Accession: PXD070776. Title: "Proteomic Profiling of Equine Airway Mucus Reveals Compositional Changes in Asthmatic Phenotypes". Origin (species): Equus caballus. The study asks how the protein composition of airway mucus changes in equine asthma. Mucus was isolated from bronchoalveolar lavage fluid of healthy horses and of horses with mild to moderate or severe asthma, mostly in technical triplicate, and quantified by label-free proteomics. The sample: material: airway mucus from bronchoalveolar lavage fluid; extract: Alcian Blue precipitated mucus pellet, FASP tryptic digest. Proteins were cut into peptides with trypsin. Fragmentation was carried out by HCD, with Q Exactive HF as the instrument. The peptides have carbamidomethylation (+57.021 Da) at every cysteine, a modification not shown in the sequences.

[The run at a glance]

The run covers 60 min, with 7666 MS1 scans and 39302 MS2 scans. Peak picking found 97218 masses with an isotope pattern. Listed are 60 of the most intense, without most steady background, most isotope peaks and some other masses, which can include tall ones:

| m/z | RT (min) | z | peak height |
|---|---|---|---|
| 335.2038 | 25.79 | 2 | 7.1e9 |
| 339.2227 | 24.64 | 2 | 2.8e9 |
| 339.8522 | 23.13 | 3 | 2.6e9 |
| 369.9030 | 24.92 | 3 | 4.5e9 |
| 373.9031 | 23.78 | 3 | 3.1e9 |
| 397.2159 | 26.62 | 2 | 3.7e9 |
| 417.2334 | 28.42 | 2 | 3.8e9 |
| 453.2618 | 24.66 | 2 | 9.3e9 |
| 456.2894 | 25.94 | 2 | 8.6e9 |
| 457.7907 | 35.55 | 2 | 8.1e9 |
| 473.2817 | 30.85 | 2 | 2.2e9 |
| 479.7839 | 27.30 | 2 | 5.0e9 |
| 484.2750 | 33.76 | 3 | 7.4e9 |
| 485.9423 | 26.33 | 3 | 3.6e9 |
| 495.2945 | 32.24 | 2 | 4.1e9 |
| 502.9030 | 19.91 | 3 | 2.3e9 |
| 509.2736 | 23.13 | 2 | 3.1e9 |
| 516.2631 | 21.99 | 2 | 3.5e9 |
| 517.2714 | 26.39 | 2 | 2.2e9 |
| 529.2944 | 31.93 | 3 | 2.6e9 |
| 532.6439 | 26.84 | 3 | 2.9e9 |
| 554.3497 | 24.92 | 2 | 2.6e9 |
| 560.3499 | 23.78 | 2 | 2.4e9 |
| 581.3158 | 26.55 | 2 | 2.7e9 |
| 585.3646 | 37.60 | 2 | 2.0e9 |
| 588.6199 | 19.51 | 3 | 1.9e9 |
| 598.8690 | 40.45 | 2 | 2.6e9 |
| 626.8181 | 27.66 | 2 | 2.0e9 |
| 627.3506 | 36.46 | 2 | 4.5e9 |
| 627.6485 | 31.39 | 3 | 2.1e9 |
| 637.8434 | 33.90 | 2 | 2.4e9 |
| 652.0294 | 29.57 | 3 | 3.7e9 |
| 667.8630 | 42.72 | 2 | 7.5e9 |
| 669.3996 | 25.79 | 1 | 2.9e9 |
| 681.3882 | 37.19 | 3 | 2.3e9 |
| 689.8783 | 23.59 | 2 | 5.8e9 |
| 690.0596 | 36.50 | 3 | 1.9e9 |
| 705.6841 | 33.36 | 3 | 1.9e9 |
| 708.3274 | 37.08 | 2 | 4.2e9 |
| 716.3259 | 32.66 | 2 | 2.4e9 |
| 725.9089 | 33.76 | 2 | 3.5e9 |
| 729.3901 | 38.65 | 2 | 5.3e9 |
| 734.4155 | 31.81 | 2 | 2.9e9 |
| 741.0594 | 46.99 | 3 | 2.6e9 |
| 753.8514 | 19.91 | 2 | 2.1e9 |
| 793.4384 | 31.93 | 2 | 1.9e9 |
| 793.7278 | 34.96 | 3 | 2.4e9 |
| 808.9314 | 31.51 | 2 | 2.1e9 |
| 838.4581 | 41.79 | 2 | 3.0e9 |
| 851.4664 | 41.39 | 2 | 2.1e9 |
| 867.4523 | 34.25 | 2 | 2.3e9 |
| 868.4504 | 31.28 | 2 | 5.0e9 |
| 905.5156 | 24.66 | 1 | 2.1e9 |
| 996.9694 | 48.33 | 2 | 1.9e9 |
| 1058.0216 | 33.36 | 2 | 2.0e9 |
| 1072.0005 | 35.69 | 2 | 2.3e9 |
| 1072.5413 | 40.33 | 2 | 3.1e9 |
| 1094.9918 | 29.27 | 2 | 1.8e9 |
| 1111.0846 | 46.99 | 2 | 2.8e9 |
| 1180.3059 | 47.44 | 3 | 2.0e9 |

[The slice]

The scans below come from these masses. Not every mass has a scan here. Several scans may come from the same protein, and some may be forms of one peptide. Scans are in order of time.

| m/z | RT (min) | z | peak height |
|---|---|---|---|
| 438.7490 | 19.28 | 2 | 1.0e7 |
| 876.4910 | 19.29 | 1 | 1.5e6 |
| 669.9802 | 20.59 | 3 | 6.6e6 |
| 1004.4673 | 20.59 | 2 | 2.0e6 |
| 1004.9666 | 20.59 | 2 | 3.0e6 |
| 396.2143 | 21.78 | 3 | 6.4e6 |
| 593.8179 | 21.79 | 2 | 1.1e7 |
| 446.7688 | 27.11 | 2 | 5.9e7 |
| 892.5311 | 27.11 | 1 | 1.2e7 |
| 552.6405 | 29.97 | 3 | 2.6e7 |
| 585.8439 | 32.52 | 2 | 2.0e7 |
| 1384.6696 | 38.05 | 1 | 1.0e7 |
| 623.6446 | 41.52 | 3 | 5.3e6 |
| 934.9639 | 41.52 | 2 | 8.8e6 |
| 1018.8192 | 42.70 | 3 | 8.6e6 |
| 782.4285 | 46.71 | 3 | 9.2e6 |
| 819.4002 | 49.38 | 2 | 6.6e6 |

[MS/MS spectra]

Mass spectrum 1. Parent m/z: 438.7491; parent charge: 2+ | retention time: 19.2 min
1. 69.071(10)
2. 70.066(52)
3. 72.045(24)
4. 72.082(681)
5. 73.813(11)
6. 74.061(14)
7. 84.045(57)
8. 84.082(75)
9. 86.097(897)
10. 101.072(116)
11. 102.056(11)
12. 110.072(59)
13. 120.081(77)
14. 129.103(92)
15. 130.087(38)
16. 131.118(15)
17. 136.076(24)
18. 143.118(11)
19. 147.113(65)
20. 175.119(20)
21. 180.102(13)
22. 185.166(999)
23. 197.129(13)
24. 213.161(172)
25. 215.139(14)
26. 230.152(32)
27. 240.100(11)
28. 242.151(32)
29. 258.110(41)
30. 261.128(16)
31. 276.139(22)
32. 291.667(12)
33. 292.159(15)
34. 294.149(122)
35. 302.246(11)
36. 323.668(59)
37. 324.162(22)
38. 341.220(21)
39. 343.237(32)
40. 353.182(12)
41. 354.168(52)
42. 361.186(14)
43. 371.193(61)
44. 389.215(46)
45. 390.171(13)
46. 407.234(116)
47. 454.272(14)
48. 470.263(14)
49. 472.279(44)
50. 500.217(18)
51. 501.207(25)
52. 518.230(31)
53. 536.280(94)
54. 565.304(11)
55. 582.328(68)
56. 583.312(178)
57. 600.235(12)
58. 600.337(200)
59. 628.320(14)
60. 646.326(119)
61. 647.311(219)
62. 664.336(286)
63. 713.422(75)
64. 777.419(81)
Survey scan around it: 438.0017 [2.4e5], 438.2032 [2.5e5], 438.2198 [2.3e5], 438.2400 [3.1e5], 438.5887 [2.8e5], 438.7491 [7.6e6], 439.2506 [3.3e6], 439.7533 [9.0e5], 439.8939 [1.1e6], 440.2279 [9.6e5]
Putative IDs: {"VIQELM(+15.99)K": "high"}
Fragment matches:
| m/z | ion |
|---|---|
| 72.082 | immonium V |
| 84.045 | immonium E-H2O |
| 84.082 | immonium K-NH3 |
| 86.097 | immonium L/I |
| 101.072 | immonium Q |
| 102.056 | immonium E |
| 129.103 | y(1)-H2O |
| 130.087 | y(1)-NH3 |
| 147.113 | y(1) |
| 185.166 | a(2) |
| 213.161 | b(2) |
| 230.152 | y(2)-CH4SO |
| 240.100 | int QE-H2O |
| 242.151 | int IQ |
| 258.110 | int QE |
| 261.128 | int LM(+15.99) |
| 276.139 | y(2)-H2O |
| 294.149 | y(2) |
| 323.668 | y(5)-H2O^2 |
| 324.162 | y(5)-NH3^2 |
| 341.220 | b(3) |
| 343.237 | y(3)-CH4SO |
| 353.182 | int IQE-H2O |
| 371.193 | int IQE |
| 389.215 | y(6)^2 |
| 390.171 | int ELM(+15.99) |
| 407.234 | y(3) |
| 470.263 | b(4) |
| 472.279 | y(4)-CH4SO |
| 518.230 | int QELM(+15.99) |
| 536.280 | y(4) |
| 600.337 | y(5)-CH4SO |
| 646.326 | y(5)-H2O |
| 647.311 | y(5)-NH3 |
| 664.336 | y(5) |
| 713.422 | y(6)-CH4SO |
| 777.419 | y(6) |

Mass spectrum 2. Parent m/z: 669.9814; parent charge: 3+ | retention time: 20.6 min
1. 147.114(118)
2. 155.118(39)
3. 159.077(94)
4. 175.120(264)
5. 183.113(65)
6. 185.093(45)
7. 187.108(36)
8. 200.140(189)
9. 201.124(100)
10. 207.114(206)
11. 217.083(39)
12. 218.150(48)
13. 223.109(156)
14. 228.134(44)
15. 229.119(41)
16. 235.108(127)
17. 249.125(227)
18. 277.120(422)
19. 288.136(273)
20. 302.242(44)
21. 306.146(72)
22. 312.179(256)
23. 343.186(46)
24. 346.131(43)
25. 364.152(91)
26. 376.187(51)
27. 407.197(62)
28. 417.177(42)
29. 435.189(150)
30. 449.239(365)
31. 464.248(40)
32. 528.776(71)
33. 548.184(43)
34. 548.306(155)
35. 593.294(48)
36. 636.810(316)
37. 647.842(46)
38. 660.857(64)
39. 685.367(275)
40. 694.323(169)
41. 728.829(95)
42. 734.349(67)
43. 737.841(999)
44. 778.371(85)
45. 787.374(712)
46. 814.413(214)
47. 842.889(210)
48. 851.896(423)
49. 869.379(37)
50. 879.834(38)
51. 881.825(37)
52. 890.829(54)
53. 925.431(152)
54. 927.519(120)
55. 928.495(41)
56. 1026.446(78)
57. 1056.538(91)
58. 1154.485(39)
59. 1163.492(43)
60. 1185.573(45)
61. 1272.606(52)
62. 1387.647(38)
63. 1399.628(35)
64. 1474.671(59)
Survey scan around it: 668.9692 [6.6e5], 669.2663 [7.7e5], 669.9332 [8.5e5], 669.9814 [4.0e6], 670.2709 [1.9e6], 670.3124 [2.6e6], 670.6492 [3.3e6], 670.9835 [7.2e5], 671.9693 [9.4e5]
Putative IDs: {"ASFEVSDSEELEHVHHR": "high"}
Fragment matches:
| m/z | ion |
|---|---|
| 159.077 | b(2) |
| 175.120 | y(1) |
| 187.108 | int VS |
| 201.124 | int EV-CO |
| 207.114 | int SF-CO |
| 217.083 | int SE |
| 229.119 | int EV |
| 235.108 | int SF |
| 249.125 | int FE-CO |
| 277.120 | int FE |
| 288.136 | b(3)-H2O |
| 306.146 | b(3) |
| 312.179 | y(2) |
| 343.186 | y(5)^2 |
| 364.152 | int SFE |
| 376.187 | int FEV |
| 407.197 | a(4) |
| 417.177 | b(4)-H2O |
| 435.189 | b(4) |
| 449.239 | y(3) |
| 464.248 | y(7)^2 |
| 528.776 | y(8)^2 |
| 548.306 | y(4) |
| 593.294 | y(9)^2 |
| 636.810 | y(10)^2 |
| 685.367 | y(5) |
| 694.323 | y(11)^2 |
| 728.829 | y(12)-H2O^2 |
| 737.841 | y(12)^2 |
| 778.371 | y(13)-H2O^2 |
| 787.374 | y(13)^2 |
| 814.413 | y(6) |
| 842.889 | y(14)-H2O^2 |
| 851.896 | y(14)^2 |
| 925.431 | y(15)^2 |
| 1056.538 | y(8) |
| 1185.573 | y(9) |
| 1272.606 | y(10) |
| 1387.647 | y(11) |
| 1474.671 | y(12) |

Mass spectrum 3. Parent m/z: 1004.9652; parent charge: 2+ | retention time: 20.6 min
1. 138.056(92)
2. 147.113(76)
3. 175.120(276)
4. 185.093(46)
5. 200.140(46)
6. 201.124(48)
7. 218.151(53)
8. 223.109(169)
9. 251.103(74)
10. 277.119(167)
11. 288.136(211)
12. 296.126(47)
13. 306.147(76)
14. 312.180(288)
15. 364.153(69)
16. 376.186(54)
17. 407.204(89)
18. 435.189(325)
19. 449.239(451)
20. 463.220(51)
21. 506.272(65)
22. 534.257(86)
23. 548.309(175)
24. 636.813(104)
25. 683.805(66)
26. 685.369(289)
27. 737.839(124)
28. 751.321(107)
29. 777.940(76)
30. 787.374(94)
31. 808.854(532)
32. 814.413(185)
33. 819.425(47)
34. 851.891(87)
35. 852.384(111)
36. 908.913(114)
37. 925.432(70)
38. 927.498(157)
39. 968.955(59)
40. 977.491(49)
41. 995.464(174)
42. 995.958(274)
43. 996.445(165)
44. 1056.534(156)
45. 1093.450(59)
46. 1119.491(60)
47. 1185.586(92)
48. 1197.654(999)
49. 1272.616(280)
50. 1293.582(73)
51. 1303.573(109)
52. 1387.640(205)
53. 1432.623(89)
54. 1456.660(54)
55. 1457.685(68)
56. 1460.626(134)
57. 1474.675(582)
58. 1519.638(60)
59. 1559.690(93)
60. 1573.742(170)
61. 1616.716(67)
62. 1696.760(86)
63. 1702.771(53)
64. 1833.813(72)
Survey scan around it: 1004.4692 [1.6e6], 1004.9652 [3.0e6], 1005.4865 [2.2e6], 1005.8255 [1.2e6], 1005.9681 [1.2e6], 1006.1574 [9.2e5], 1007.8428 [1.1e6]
Putative IDs: {"ASFEVSDSEELEHVHHR with an M+1 precursor": "high"}
Fragment matches:
| m/z | ion |
|---|---|
| 175.120 | y(1) |
| 277.119 | int FE |
| 288.136 | b(3)-H2O |
| 306.147 | b(3) |
| 312.180 | y(2) |
| 364.153 | int SFE |
| 376.186 | int FEV |
| 435.189 | b(4) |
| 449.239 | y(3) |
| 463.220 | int SFEV |
| 534.257 | b(5) |
| 548.309 | y(4) |
| 636.813 | y(10)^2 |
| 685.369 | y(5) |
| 737.839 | y(12)^2 |
| 787.374 | y(13)^2 |
| 814.413 | y(6) |
| 851.891 | y(14)^2 |
| 925.432 | y(15)^2 |
| 927.498 | y(7) |
| 968.955 | y(16)^2 |
| 995.464 | precursor-H2O^2 |
| 995.958 | precursor-NH3^2 |
| 1056.534 | y(8) |
| 1185.586 | y(9) |
| 1272.616 | y(10) |
| 1387.640 | y(11) |
| 1432.623 | a(13) |
| 1456.660 | y(12)-H2O |
| 1460.626 | b(13) |
| 1474.675 | y(12) |
| 1559.690 | b(14) |
| 1573.742 | y(13) |
| 1696.760 | b(15) |
| 1702.771 | y(14) |
| 1833.813 | b(16) |

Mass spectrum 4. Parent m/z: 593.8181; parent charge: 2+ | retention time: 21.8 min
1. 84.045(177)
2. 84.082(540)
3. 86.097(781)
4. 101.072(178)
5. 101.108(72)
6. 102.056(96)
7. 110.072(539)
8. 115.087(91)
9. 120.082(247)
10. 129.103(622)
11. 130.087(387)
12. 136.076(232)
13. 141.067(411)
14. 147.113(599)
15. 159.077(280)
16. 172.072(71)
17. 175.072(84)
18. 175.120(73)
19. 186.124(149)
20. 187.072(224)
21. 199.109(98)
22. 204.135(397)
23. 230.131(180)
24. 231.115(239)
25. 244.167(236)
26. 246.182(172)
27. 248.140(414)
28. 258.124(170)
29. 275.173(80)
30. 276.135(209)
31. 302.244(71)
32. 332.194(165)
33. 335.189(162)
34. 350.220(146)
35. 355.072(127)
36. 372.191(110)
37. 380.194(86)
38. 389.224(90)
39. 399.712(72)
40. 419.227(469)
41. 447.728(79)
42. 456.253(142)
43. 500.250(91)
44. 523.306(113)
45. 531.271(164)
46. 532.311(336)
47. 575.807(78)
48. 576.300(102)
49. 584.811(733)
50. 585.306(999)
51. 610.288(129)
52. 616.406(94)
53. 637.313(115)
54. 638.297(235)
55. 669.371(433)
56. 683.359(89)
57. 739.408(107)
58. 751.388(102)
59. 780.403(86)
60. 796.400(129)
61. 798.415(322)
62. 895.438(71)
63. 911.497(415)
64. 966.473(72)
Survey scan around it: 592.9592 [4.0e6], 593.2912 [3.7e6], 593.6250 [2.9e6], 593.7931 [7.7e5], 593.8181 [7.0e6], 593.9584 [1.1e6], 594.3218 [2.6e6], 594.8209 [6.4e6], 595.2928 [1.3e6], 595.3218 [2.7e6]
Putative IDs: {"QFLEHLSGAGK": "high"}
Fragment matches:
| m/z | ion |
|---|---|
| 84.045 | immonium E-H2O |
| 84.082 | immonium K-NH3 |
| 86.097 | immonium L/I |
| 101.072 | a(1) |
| 101.108 | immonium K |
| 102.056 | immonium E |
| 110.072 | immonium H |
| 120.082 | immonium F |
| 129.103 | y(1)-H2O |
| 130.087 | y(1)-NH3 |
| 147.113 | y(1) |
| 186.124 | y(2)-H2O |
| 204.135 | y(2) |
| 248.140 | a(2) |
| 258.124 | b(2)-H2O |
| 275.173 | y(3) |
| 276.135 | b(2) |
| 332.194 | y(4) |
| 335.189 | y(7)^2 |
| 372.191 | b(3)-NH3 |
| 380.194 | int LEH |
| 389.224 | b(3) |
| 399.712 | y(8)^2 |
| 419.227 | y(5) |
| 447.728 | b(8)-H2O^2 |
| 456.253 | y(9)^2 |
| 500.250 | b(4)-H2O |
| 532.311 | y(6) |
| 584.811 | precursor-H2O^2 |
| 585.306 | precursor-NH3^2 |
| 637.313 | b(5)-H2O |
| 638.297 | b(5)-NH3 |
| 669.371 | y(7) |
| 751.388 | b(6)-NH3 |
| 780.403 | y(8)-H2O |
| 798.415 | y(8) |
| 895.438 | b(8)-NH3 |
| 911.497 | y(9) |
| 966.473 | b(9)-NH3 |

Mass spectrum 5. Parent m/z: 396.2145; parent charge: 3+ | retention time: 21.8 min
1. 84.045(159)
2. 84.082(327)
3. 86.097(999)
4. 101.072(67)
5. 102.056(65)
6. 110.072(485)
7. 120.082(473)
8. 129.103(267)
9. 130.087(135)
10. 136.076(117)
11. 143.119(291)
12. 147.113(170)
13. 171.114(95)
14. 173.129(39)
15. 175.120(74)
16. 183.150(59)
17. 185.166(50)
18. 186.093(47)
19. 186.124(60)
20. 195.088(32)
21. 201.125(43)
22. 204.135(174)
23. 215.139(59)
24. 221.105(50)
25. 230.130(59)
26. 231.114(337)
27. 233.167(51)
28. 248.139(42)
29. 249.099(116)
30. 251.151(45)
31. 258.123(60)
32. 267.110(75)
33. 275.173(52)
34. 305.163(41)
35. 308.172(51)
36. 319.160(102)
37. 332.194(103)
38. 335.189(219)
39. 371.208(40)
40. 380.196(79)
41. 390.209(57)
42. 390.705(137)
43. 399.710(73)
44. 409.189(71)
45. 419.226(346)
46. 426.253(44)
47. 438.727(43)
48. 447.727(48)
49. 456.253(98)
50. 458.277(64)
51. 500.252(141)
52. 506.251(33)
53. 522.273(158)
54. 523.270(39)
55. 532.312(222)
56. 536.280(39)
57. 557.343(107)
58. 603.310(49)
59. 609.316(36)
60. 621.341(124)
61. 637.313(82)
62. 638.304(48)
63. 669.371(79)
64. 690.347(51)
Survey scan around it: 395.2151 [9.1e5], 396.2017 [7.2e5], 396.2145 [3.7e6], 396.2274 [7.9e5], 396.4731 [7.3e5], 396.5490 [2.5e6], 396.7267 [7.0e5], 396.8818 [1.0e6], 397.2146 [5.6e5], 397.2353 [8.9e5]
The same neutral mass as scan 4, in a different charge state and at about the same time. Recurring here: that scan's y(3), y(4), y(5), y(6), y(7), y(7)^2, y(8)^2 and y(9)^2.
Putative IDs: {"QFLEHLSGAGK": "high"}
Fragment matches:
| m/z | ion |
|---|---|
| 84.045 | immonium E-H2O |
| 84.082 | immonium K-NH3 |
| 86.097 | immonium L/I |
| 101.072 | a(1) |
| 102.056 | immonium E |
| 110.072 | immonium H |
| 120.082 | immonium F |
| 129.103 | y(1)-H2O |
| 130.087 | y(1)-NH3 |
| 147.113 | y(1) |
| 173.129 | int LS-CO |
| 186.124 | y(2)-H2O |
| 201.125 | int LS |
| 204.135 | y(2) |
| 248.139 | a(2) |
| 249.099 | int EH-H2O |
| 251.151 | int HL |
| 258.123 | b(2)-H2O |
| 267.110 | int EH |
| 275.173 | y(3) |
| 319.160 | b(5)-H2O^2 |
| 332.194 | y(4) |
| 335.189 | y(7)^2 |
| 371.208 | b(3)-H2O |
| 380.196 | int LEH |
| 390.209 | precursor-H2O^3 |
| 390.705 | y(8)-H2O^2 |
| 399.710 | y(8)^2 |
| 419.226 | y(5) |
| 447.727 | b(8)-H2O^2 |
| 456.253 | y(9)^2 |
| 500.252 | b(4)-H2O |
| 532.312 | y(6) |
| 637.313 | b(5)-H2O |
| 669.371 | y(7) |

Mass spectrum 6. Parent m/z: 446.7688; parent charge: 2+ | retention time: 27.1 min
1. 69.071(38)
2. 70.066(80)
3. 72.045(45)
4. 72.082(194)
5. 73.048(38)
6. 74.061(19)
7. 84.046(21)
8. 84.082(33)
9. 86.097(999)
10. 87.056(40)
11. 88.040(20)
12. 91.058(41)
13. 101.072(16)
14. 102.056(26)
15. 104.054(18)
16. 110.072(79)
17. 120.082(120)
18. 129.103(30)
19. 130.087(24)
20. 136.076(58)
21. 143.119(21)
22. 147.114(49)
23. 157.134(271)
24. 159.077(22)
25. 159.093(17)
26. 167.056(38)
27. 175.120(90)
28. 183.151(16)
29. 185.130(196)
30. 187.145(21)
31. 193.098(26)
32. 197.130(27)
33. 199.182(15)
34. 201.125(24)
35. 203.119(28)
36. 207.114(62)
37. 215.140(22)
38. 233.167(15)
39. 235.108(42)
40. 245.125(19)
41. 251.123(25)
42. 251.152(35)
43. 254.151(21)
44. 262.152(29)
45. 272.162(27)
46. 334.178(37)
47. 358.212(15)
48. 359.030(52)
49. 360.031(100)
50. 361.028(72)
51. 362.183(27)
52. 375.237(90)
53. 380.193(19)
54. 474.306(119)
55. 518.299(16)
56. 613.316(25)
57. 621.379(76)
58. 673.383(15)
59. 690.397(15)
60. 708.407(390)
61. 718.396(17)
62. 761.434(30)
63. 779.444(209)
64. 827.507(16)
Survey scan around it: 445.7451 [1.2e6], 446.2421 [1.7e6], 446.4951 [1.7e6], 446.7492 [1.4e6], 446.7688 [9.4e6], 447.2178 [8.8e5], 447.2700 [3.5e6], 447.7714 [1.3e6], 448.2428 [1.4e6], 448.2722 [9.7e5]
Putative IDs: {"IASFVISR": "high"}
Fragment matches:
| m/z | ion |
|---|---|
| 72.082 | immonium V |
| 86.097 | immonium L/I |
| 120.082 | immonium F |
| 157.134 | a(2) |
| 159.077 | int AS |
| 175.120 | y(1) |
| 185.130 | b(2) |
| 201.125 | int IS |
| 207.114 | int SF-CO |
| 235.108 | int SF |
| 245.125 | y(2)-NH3 |
| 254.151 | b(3)-H2O |
| 262.152 | y(2) |
| 272.162 | b(3) |
| 334.178 | int SFV |
| 358.212 | y(3)-NH3 |
| 375.237 | y(3) |
| 474.306 | y(4) |
| 518.299 | b(5) |
| 621.379 | y(5) |
| 690.397 | y(6)-H2O |
| 708.407 | y(6) |
| 761.434 | y(7)-H2O |
| 779.444 | y(7) |

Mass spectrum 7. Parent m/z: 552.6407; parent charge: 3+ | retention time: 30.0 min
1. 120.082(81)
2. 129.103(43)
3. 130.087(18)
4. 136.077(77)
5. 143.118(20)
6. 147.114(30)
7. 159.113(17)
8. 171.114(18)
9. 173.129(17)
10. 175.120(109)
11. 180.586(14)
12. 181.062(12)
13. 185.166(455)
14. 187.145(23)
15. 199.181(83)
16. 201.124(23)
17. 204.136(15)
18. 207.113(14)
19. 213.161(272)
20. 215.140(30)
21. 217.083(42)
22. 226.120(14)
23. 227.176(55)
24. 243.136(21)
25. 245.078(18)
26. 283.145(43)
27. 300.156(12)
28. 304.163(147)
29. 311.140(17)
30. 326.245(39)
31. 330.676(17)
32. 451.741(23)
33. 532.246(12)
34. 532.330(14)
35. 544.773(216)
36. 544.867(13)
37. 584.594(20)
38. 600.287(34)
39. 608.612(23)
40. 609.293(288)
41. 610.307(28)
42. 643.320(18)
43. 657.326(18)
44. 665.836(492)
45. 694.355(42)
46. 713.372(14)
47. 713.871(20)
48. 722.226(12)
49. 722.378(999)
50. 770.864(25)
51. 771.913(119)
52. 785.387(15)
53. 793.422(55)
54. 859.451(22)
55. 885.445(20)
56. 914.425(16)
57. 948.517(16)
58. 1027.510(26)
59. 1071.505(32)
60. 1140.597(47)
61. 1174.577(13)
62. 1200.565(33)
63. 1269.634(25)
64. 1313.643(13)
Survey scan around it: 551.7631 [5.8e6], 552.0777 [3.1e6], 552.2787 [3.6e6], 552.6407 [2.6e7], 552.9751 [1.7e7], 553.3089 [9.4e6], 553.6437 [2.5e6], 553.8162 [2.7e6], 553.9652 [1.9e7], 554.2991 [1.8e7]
Putative IDs: {"LVILEGELERAEER": "high"}
Fragment matches:
| m/z | ion |
|---|---|
| 175.120 | y(1) |
| 185.166 | a(2) |
| 199.181 | int IL-CO |
| 213.161 | b(2) |
| 215.140 | int LE-CO |
| 227.176 | int IL |
| 243.136 | int LE |
| 300.156 | int LEG |
| 304.163 | y(2) |
| 326.245 | b(3) |
| 330.676 | y(5)^2 |
| 451.741 | y(7)^2 |
| 544.773 | y(9)^2 |
| 600.287 | y(10)-H2O^2 |
| 609.293 | y(10)^2 |
| 643.320 | y(5)-NH3 |
| 657.326 | y(11)-NH3^2 |
| 665.836 | y(11)^2 |
| 713.372 | y(12)-H2O^2 |
| 713.871 | y(12)-NH3^2 |
| 722.378 | y(12)^2 |
| 771.913 | y(13)^2 |
| 885.445 | y(7)-NH3 |
| 1071.505 | y(9)-NH3 |
| 1200.565 | y(10)-NH3 |
| 1313.643 | y(11)-NH3 |

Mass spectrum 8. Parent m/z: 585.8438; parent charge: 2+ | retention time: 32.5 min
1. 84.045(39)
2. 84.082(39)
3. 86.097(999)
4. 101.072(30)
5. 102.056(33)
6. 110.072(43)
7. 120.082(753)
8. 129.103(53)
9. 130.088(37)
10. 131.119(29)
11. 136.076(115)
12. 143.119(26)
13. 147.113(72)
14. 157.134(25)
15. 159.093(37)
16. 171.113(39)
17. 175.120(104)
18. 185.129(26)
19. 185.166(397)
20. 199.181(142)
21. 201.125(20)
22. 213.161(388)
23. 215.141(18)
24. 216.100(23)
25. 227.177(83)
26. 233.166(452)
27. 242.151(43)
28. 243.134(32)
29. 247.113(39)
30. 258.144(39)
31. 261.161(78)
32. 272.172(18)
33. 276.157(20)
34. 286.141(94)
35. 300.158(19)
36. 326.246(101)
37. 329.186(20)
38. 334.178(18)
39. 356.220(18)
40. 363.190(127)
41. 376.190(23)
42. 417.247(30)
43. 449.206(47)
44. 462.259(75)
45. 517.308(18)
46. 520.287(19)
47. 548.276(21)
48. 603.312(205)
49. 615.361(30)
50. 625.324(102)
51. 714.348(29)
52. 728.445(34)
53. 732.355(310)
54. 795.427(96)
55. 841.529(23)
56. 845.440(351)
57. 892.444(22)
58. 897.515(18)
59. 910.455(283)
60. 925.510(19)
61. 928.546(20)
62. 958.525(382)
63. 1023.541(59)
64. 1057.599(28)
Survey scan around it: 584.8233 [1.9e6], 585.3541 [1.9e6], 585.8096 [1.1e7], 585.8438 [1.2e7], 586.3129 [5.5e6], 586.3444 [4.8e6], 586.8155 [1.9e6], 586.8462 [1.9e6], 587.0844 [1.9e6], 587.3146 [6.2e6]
Compared with scan 7, this peptide measures about 485.23 Da lighter. The peaks in common include scan 7's b(2), b(3) and y(1).
Putative IDs: {"LVILEGELER": "high"}
Fragment matches:
| m/z | ion |
|---|---|
| 84.045 | immonium E-H2O |
| 86.097 | immonium L/I |
| 102.056 | immonium E |
| 175.120 | y(1) |
| 185.166 | a(2) |
| 199.181 | int IL-CO |
| 213.161 | b(2) |
| 215.141 | int LE-CO |
| 227.177 | int IL |
| 243.134 | int LE |
| 300.158 | int LEG |
| 326.246 | b(3) |
| 356.220 | int ILE |
| 417.247 | y(3) |
| 603.312 | y(5) |
| 714.348 | y(6)-H2O |
| 732.355 | y(6) |
| 845.440 | y(7) |
| 958.525 | y(8) |
| 1057.599 | y(9) |
Probable second peptide in the scan: NTLLIAGLQAR [z=2] - b(2) 216.100, b(3) 329.186, y(6) 615.361, y(7) 728.445, y(8) 841.529

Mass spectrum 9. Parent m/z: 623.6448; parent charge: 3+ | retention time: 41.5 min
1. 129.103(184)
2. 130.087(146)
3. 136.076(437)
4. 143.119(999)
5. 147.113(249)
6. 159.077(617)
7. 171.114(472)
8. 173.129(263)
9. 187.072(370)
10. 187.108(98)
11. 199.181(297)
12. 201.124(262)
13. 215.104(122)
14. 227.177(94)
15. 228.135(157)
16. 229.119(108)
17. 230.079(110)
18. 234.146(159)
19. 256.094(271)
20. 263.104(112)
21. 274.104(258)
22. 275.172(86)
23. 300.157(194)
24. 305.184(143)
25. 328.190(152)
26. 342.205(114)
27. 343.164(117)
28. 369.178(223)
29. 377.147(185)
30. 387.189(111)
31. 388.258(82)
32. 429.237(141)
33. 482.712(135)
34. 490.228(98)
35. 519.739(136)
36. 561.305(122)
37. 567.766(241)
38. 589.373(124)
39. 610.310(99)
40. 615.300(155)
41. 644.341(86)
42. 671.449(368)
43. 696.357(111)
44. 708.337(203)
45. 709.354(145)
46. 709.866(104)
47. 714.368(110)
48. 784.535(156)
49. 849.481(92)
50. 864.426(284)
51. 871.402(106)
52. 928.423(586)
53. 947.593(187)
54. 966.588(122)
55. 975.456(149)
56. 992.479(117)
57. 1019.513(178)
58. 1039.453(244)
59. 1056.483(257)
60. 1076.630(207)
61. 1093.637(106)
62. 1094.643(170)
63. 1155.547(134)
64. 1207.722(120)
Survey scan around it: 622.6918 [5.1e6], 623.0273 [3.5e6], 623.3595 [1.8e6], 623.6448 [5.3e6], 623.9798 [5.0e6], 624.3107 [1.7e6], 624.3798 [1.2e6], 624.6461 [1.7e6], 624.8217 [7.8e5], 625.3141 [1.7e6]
Putative IDs: {"DASLLDVVQGYM(+15.99)QQASK": "high"}
Fragment matches:
| m/z | ion |
|---|---|
| 129.103 | y(1)-H2O |
| 130.087 | y(1)-NH3 |
| 136.076 | immonium Y |
| 147.113 | y(1) |
| 159.077 | a(2) |
| 173.129 | int SL-CO |
| 187.072 | b(2) |
| 187.108 | int DV-CO |
| 199.181 | int LL-CO |
| 201.124 | int SL |
| 215.104 | int DV |
| 227.177 | int LL |
| 228.135 | int VQ |
| 229.119 | int LD |
| 234.146 | y(2) |
| 256.094 | b(3)-H2O |
| 274.104 | b(3) |
| 305.184 | y(3) |
| 328.190 | int LDV |
| 342.205 | int LLD |
| 369.178 | b(4)-H2O |
| 387.189 | b(4) |
| 429.237 | int SLLD |
| 519.739 | y(9)-H2O^2 |
| 561.305 | y(5) |
| 615.300 | b(6) |
| 644.341 | y(6)-CH4SO |
| 696.357 | b(7)-H2O |
| 708.337 | y(6) |
| 714.368 | b(7) |
| 864.426 | y(8)-CH4SO |
| 871.402 | y(7) |
| 928.423 | y(8) |
| 992.479 | y(9)-CH4SO |
| 1039.453 | y(9)-NH3 |
| 1056.483 | y(9) |
| 1155.547 | y(10) |

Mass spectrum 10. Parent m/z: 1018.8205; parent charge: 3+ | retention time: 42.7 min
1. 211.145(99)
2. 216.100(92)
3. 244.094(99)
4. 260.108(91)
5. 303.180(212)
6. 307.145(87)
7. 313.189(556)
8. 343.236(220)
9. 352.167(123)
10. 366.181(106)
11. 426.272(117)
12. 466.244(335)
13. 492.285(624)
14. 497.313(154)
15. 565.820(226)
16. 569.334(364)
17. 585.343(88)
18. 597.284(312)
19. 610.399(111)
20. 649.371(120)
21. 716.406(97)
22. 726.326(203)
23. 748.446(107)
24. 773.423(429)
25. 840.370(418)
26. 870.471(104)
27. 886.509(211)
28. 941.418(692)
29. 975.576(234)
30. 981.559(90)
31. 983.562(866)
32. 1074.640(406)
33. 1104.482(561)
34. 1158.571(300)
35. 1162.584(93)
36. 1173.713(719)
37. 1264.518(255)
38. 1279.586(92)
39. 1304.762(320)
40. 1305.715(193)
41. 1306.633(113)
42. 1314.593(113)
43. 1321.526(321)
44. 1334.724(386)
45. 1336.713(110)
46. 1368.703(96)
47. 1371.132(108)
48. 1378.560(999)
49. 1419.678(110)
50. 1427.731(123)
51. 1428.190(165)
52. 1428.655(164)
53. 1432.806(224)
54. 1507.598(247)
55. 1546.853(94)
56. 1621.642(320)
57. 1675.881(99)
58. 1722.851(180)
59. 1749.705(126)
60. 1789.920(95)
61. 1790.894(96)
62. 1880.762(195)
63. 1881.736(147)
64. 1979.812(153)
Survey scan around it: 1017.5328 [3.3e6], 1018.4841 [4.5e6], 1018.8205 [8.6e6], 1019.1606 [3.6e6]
Putative IDs: {"AQLLALVEHVVMQNEGGCYTNEMYQR with an M+1 precursor": "high"}
Fragment matches:
| m/z | ion |
|---|---|
| 216.100 | int TN |
| 244.094 | int NE |
| 260.108 | int MQ |
| 303.180 | y(2) |
| 313.189 | b(3) |
| 366.181 | int VEH |
| 426.272 | b(4) |
| 466.244 | y(3) |
| 497.313 | b(5) |
| 597.284 | y(4) |
| 610.399 | b(6) |
| 726.326 | y(5) |
| 840.370 | y(6) |
| 941.418 | y(7) |
| 975.576 | b(9) |
| 1074.640 | b(10) |
| 1104.482 | y(8) |
| 1173.713 | b(11) |
| 1264.518 | y(9) |
| 1304.762 | b(12) |
| 1314.593 | y(22)^2 |
| 1321.526 | y(10) |
| 1371.132 | y(23)^2 |
| 1378.560 | y(11) |
| 1432.806 | b(13) |
| 1507.598 | y(12) |
| 1546.853 | b(14) |
| 1621.642 | y(13) |
| 1675.881 | b(15) |
| 1749.705 | y(14) |
| 1789.920 | b(17) |
| 1880.762 | y(15) |
| 1979.812 | y(16) |

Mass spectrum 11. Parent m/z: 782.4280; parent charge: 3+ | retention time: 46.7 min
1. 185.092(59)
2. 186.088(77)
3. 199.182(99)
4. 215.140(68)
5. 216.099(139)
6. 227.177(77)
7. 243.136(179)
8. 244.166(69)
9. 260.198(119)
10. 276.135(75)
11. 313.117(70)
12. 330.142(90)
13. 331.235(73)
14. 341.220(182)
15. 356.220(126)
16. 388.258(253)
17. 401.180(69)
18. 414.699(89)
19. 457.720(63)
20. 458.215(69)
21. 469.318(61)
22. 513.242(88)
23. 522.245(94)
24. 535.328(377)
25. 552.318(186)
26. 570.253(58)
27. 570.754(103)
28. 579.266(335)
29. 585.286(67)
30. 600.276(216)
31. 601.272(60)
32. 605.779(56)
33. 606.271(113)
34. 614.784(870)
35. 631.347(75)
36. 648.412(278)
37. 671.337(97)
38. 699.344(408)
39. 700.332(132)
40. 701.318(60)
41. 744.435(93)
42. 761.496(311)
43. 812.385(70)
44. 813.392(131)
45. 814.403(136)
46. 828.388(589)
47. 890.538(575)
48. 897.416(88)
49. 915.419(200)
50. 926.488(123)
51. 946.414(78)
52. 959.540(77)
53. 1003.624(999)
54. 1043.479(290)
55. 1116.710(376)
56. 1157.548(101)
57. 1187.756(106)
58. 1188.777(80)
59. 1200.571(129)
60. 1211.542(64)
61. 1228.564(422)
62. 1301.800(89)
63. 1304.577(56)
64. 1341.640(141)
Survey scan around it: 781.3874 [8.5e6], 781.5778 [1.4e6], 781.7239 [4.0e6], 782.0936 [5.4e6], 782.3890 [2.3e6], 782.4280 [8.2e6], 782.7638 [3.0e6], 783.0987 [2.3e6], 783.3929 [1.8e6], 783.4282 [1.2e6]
Putative IDs: {"NAREEVESQNAILELIFGALK with an M+1 precursor": "high"}
Fragment matches:
| m/z | ion |
|---|---|
| 186.088 | b(2) |
| 199.182 | int IL-CO |
| 215.140 | int LE-CO |
| 216.099 | int SQ |
| 227.177 | int IL |
| 243.136 | int LE |
| 260.198 | y(2) |
| 276.135 | int FGA |
| 330.142 | int SQN |
| 331.235 | y(3) |
| 356.220 | int ILE |
| 388.258 | y(4) |
| 401.180 | int SQNA |
| 414.699 | b(7)^2 |
| 458.215 | b(8)^2 |
| 513.242 | b(9)-H2O^2 |
| 522.245 | b(9)^2 |
| 535.328 | y(5) |
| 570.754 | b(10)-NH3^2 |
| 579.266 | b(10)^2 |
| 600.276 | b(5) |
| 605.779 | b(11)-H2O^2 |
| 606.271 | b(11)-NH3^2 |
| 614.784 | b(11)^2 |
| 648.412 | y(6) |
| 699.344 | b(6) |
| 761.496 | y(7) |
| 828.388 | b(7) |
| 890.538 | y(8) |
| 897.416 | b(8)-H2O |
| 915.419 | b(8) |
| 1003.624 | y(9) |
| 1043.479 | b(9) |
| 1116.710 | y(10) |
| 1187.756 | y(11) |
| 1200.571 | a(11) |
| 1211.542 | b(11)-NH3 |
| 1228.564 | b(11) |
| 1301.800 | y(12) |
| 1341.640 | b(12) |

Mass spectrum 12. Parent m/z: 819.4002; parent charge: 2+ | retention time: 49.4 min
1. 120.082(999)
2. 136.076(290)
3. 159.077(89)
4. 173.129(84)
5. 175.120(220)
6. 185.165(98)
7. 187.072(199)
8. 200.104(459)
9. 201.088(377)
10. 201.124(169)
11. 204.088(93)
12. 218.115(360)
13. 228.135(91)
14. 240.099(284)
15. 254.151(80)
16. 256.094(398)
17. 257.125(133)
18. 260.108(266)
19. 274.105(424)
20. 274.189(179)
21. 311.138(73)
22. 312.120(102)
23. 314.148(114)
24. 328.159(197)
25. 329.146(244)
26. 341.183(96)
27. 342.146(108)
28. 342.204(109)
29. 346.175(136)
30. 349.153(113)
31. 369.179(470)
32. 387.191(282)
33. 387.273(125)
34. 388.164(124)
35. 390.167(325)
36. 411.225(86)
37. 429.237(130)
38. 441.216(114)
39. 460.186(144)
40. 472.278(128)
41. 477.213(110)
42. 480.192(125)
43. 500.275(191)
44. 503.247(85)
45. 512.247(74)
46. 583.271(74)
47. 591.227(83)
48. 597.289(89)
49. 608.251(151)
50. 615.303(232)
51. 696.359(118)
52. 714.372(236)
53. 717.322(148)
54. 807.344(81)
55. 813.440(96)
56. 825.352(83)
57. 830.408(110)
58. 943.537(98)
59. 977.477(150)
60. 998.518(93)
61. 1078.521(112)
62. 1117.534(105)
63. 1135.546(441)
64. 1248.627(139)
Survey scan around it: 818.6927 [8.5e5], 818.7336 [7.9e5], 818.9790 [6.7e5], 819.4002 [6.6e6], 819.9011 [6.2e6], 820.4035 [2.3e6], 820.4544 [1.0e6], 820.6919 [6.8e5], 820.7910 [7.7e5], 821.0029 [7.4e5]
Compared with scan 9, this peptide measures about 231.13 Da lighter. Shared peaks include that scan's b(2), b(3), b(4), b(6) and b(7). Moved by the same mass: scan 9's y(6) to 477.213 (y(4) here).
Putative IDs: {"DASLLDVVQGYMQQA": "high"}
Fragment matches:
| m/z | ion |
|---|---|
| 136.076 | immonium Y |
| 159.077 | a(2) |
| 187.072 | b(2) |
| 200.104 | y(2)-H2O |
| 201.088 | y(2)-NH3 |
| 218.115 | y(2) |
| 256.094 | b(3)-H2O |
| 274.105 | b(3) |
| 329.146 | y(3)-NH3 |
| 342.204 | int LLD |
| 346.175 | y(3) |
| 349.153 | int QGY |
| 369.179 | b(4)-H2O |
| 387.191 | b(4) |
| 388.164 | int MQQ |
| 429.237 | int SLLD |
| 460.186 | y(4)-NH3 |
| 472.278 | a(5) |
| 477.213 | y(4) |
| 480.192 | int QGYM |
| 500.275 | b(5) |
| 597.289 | b(6)-H2O |
| 615.303 | b(6) |
| 696.359 | b(7)-H2O |
| 714.372 | b(7) |
| 813.440 | b(8) |
| 998.518 | b(10) |

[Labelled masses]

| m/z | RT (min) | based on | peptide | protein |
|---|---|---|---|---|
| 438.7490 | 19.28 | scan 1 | VIQELM(+15.99)K | AIG1-type G domain-containing protein (F7BTI3) |
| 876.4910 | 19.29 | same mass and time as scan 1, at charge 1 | VIQELM(+15.99)K | AIG1-type G domain-containing protein (F7BTI3) |
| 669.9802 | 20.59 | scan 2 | ASFEVSDSEELEHVHHR | PFKP |
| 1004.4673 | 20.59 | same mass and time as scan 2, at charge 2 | ASFEVSDSEELEHVHHR | PFKP |
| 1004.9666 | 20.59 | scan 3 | ASFEVSDSEELEHVHHR with an M+1 precursor | PFKP |
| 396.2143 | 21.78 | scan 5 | QFLEHLSGAGK | PFKP |
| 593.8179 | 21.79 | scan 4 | QFLEHLSGAGK | PFKP |
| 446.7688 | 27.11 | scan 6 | IASFVISR | AIG1-type G domain-containing protein (F7BTI3) |
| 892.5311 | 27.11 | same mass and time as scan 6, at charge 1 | IASFVISR | AIG1-type G domain-containing protein (F7BTI3) |
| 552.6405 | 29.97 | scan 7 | LVILEGELERAEER | TPM4 |
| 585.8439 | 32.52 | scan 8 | LVILEGELER | TPM4 |
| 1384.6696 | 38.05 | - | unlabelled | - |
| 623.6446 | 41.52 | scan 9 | DASLLDVVQGYM(+15.99)QQASK | APOC3 |
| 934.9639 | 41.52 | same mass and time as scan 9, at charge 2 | DASLLDVVQGYM(+15.99)QQASK | APOC3 |
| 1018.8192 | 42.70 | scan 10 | AQLLALVEHVVMQNEGGCYTNEMYQR with an M+1 precursor | AIG1-type G domain-containing protein (F7BTI3) |
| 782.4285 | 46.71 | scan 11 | NAREEVESQNAILELIFGALK with an M+1 precursor | AIG1-type G domain-containing protein (F7BTI3) |
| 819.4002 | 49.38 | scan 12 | DASLLDVVQGYMQQA | APOC3 |

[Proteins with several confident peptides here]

- Scans 1, 6, 10 and 11: 4 peptides of AIG1-type G domain-containing protein (F7BTI3). These scans cover residues 176-182, 205-230 and 298-326 of its 331 residues.
- Scans 2, 3, 4 and 5: 2 peptides of ATP-dependent 6-phosphofructokinase (PFKP, A0A3Q2H4G7). These scans cover residues 16-26 and 818-834 of its 842 residues.
- Scans 7 and 8: 2 peptides of Tropomyosin alpha-4 chain (TPM4, P02561). These scans cover residues 133-146 of its 248 residues.
- Scans 9 and 12: 2 peptides of Apolipoprotein C-III (APOC3, P0DN28). These scans cover residues 23-39 of its 97 residues.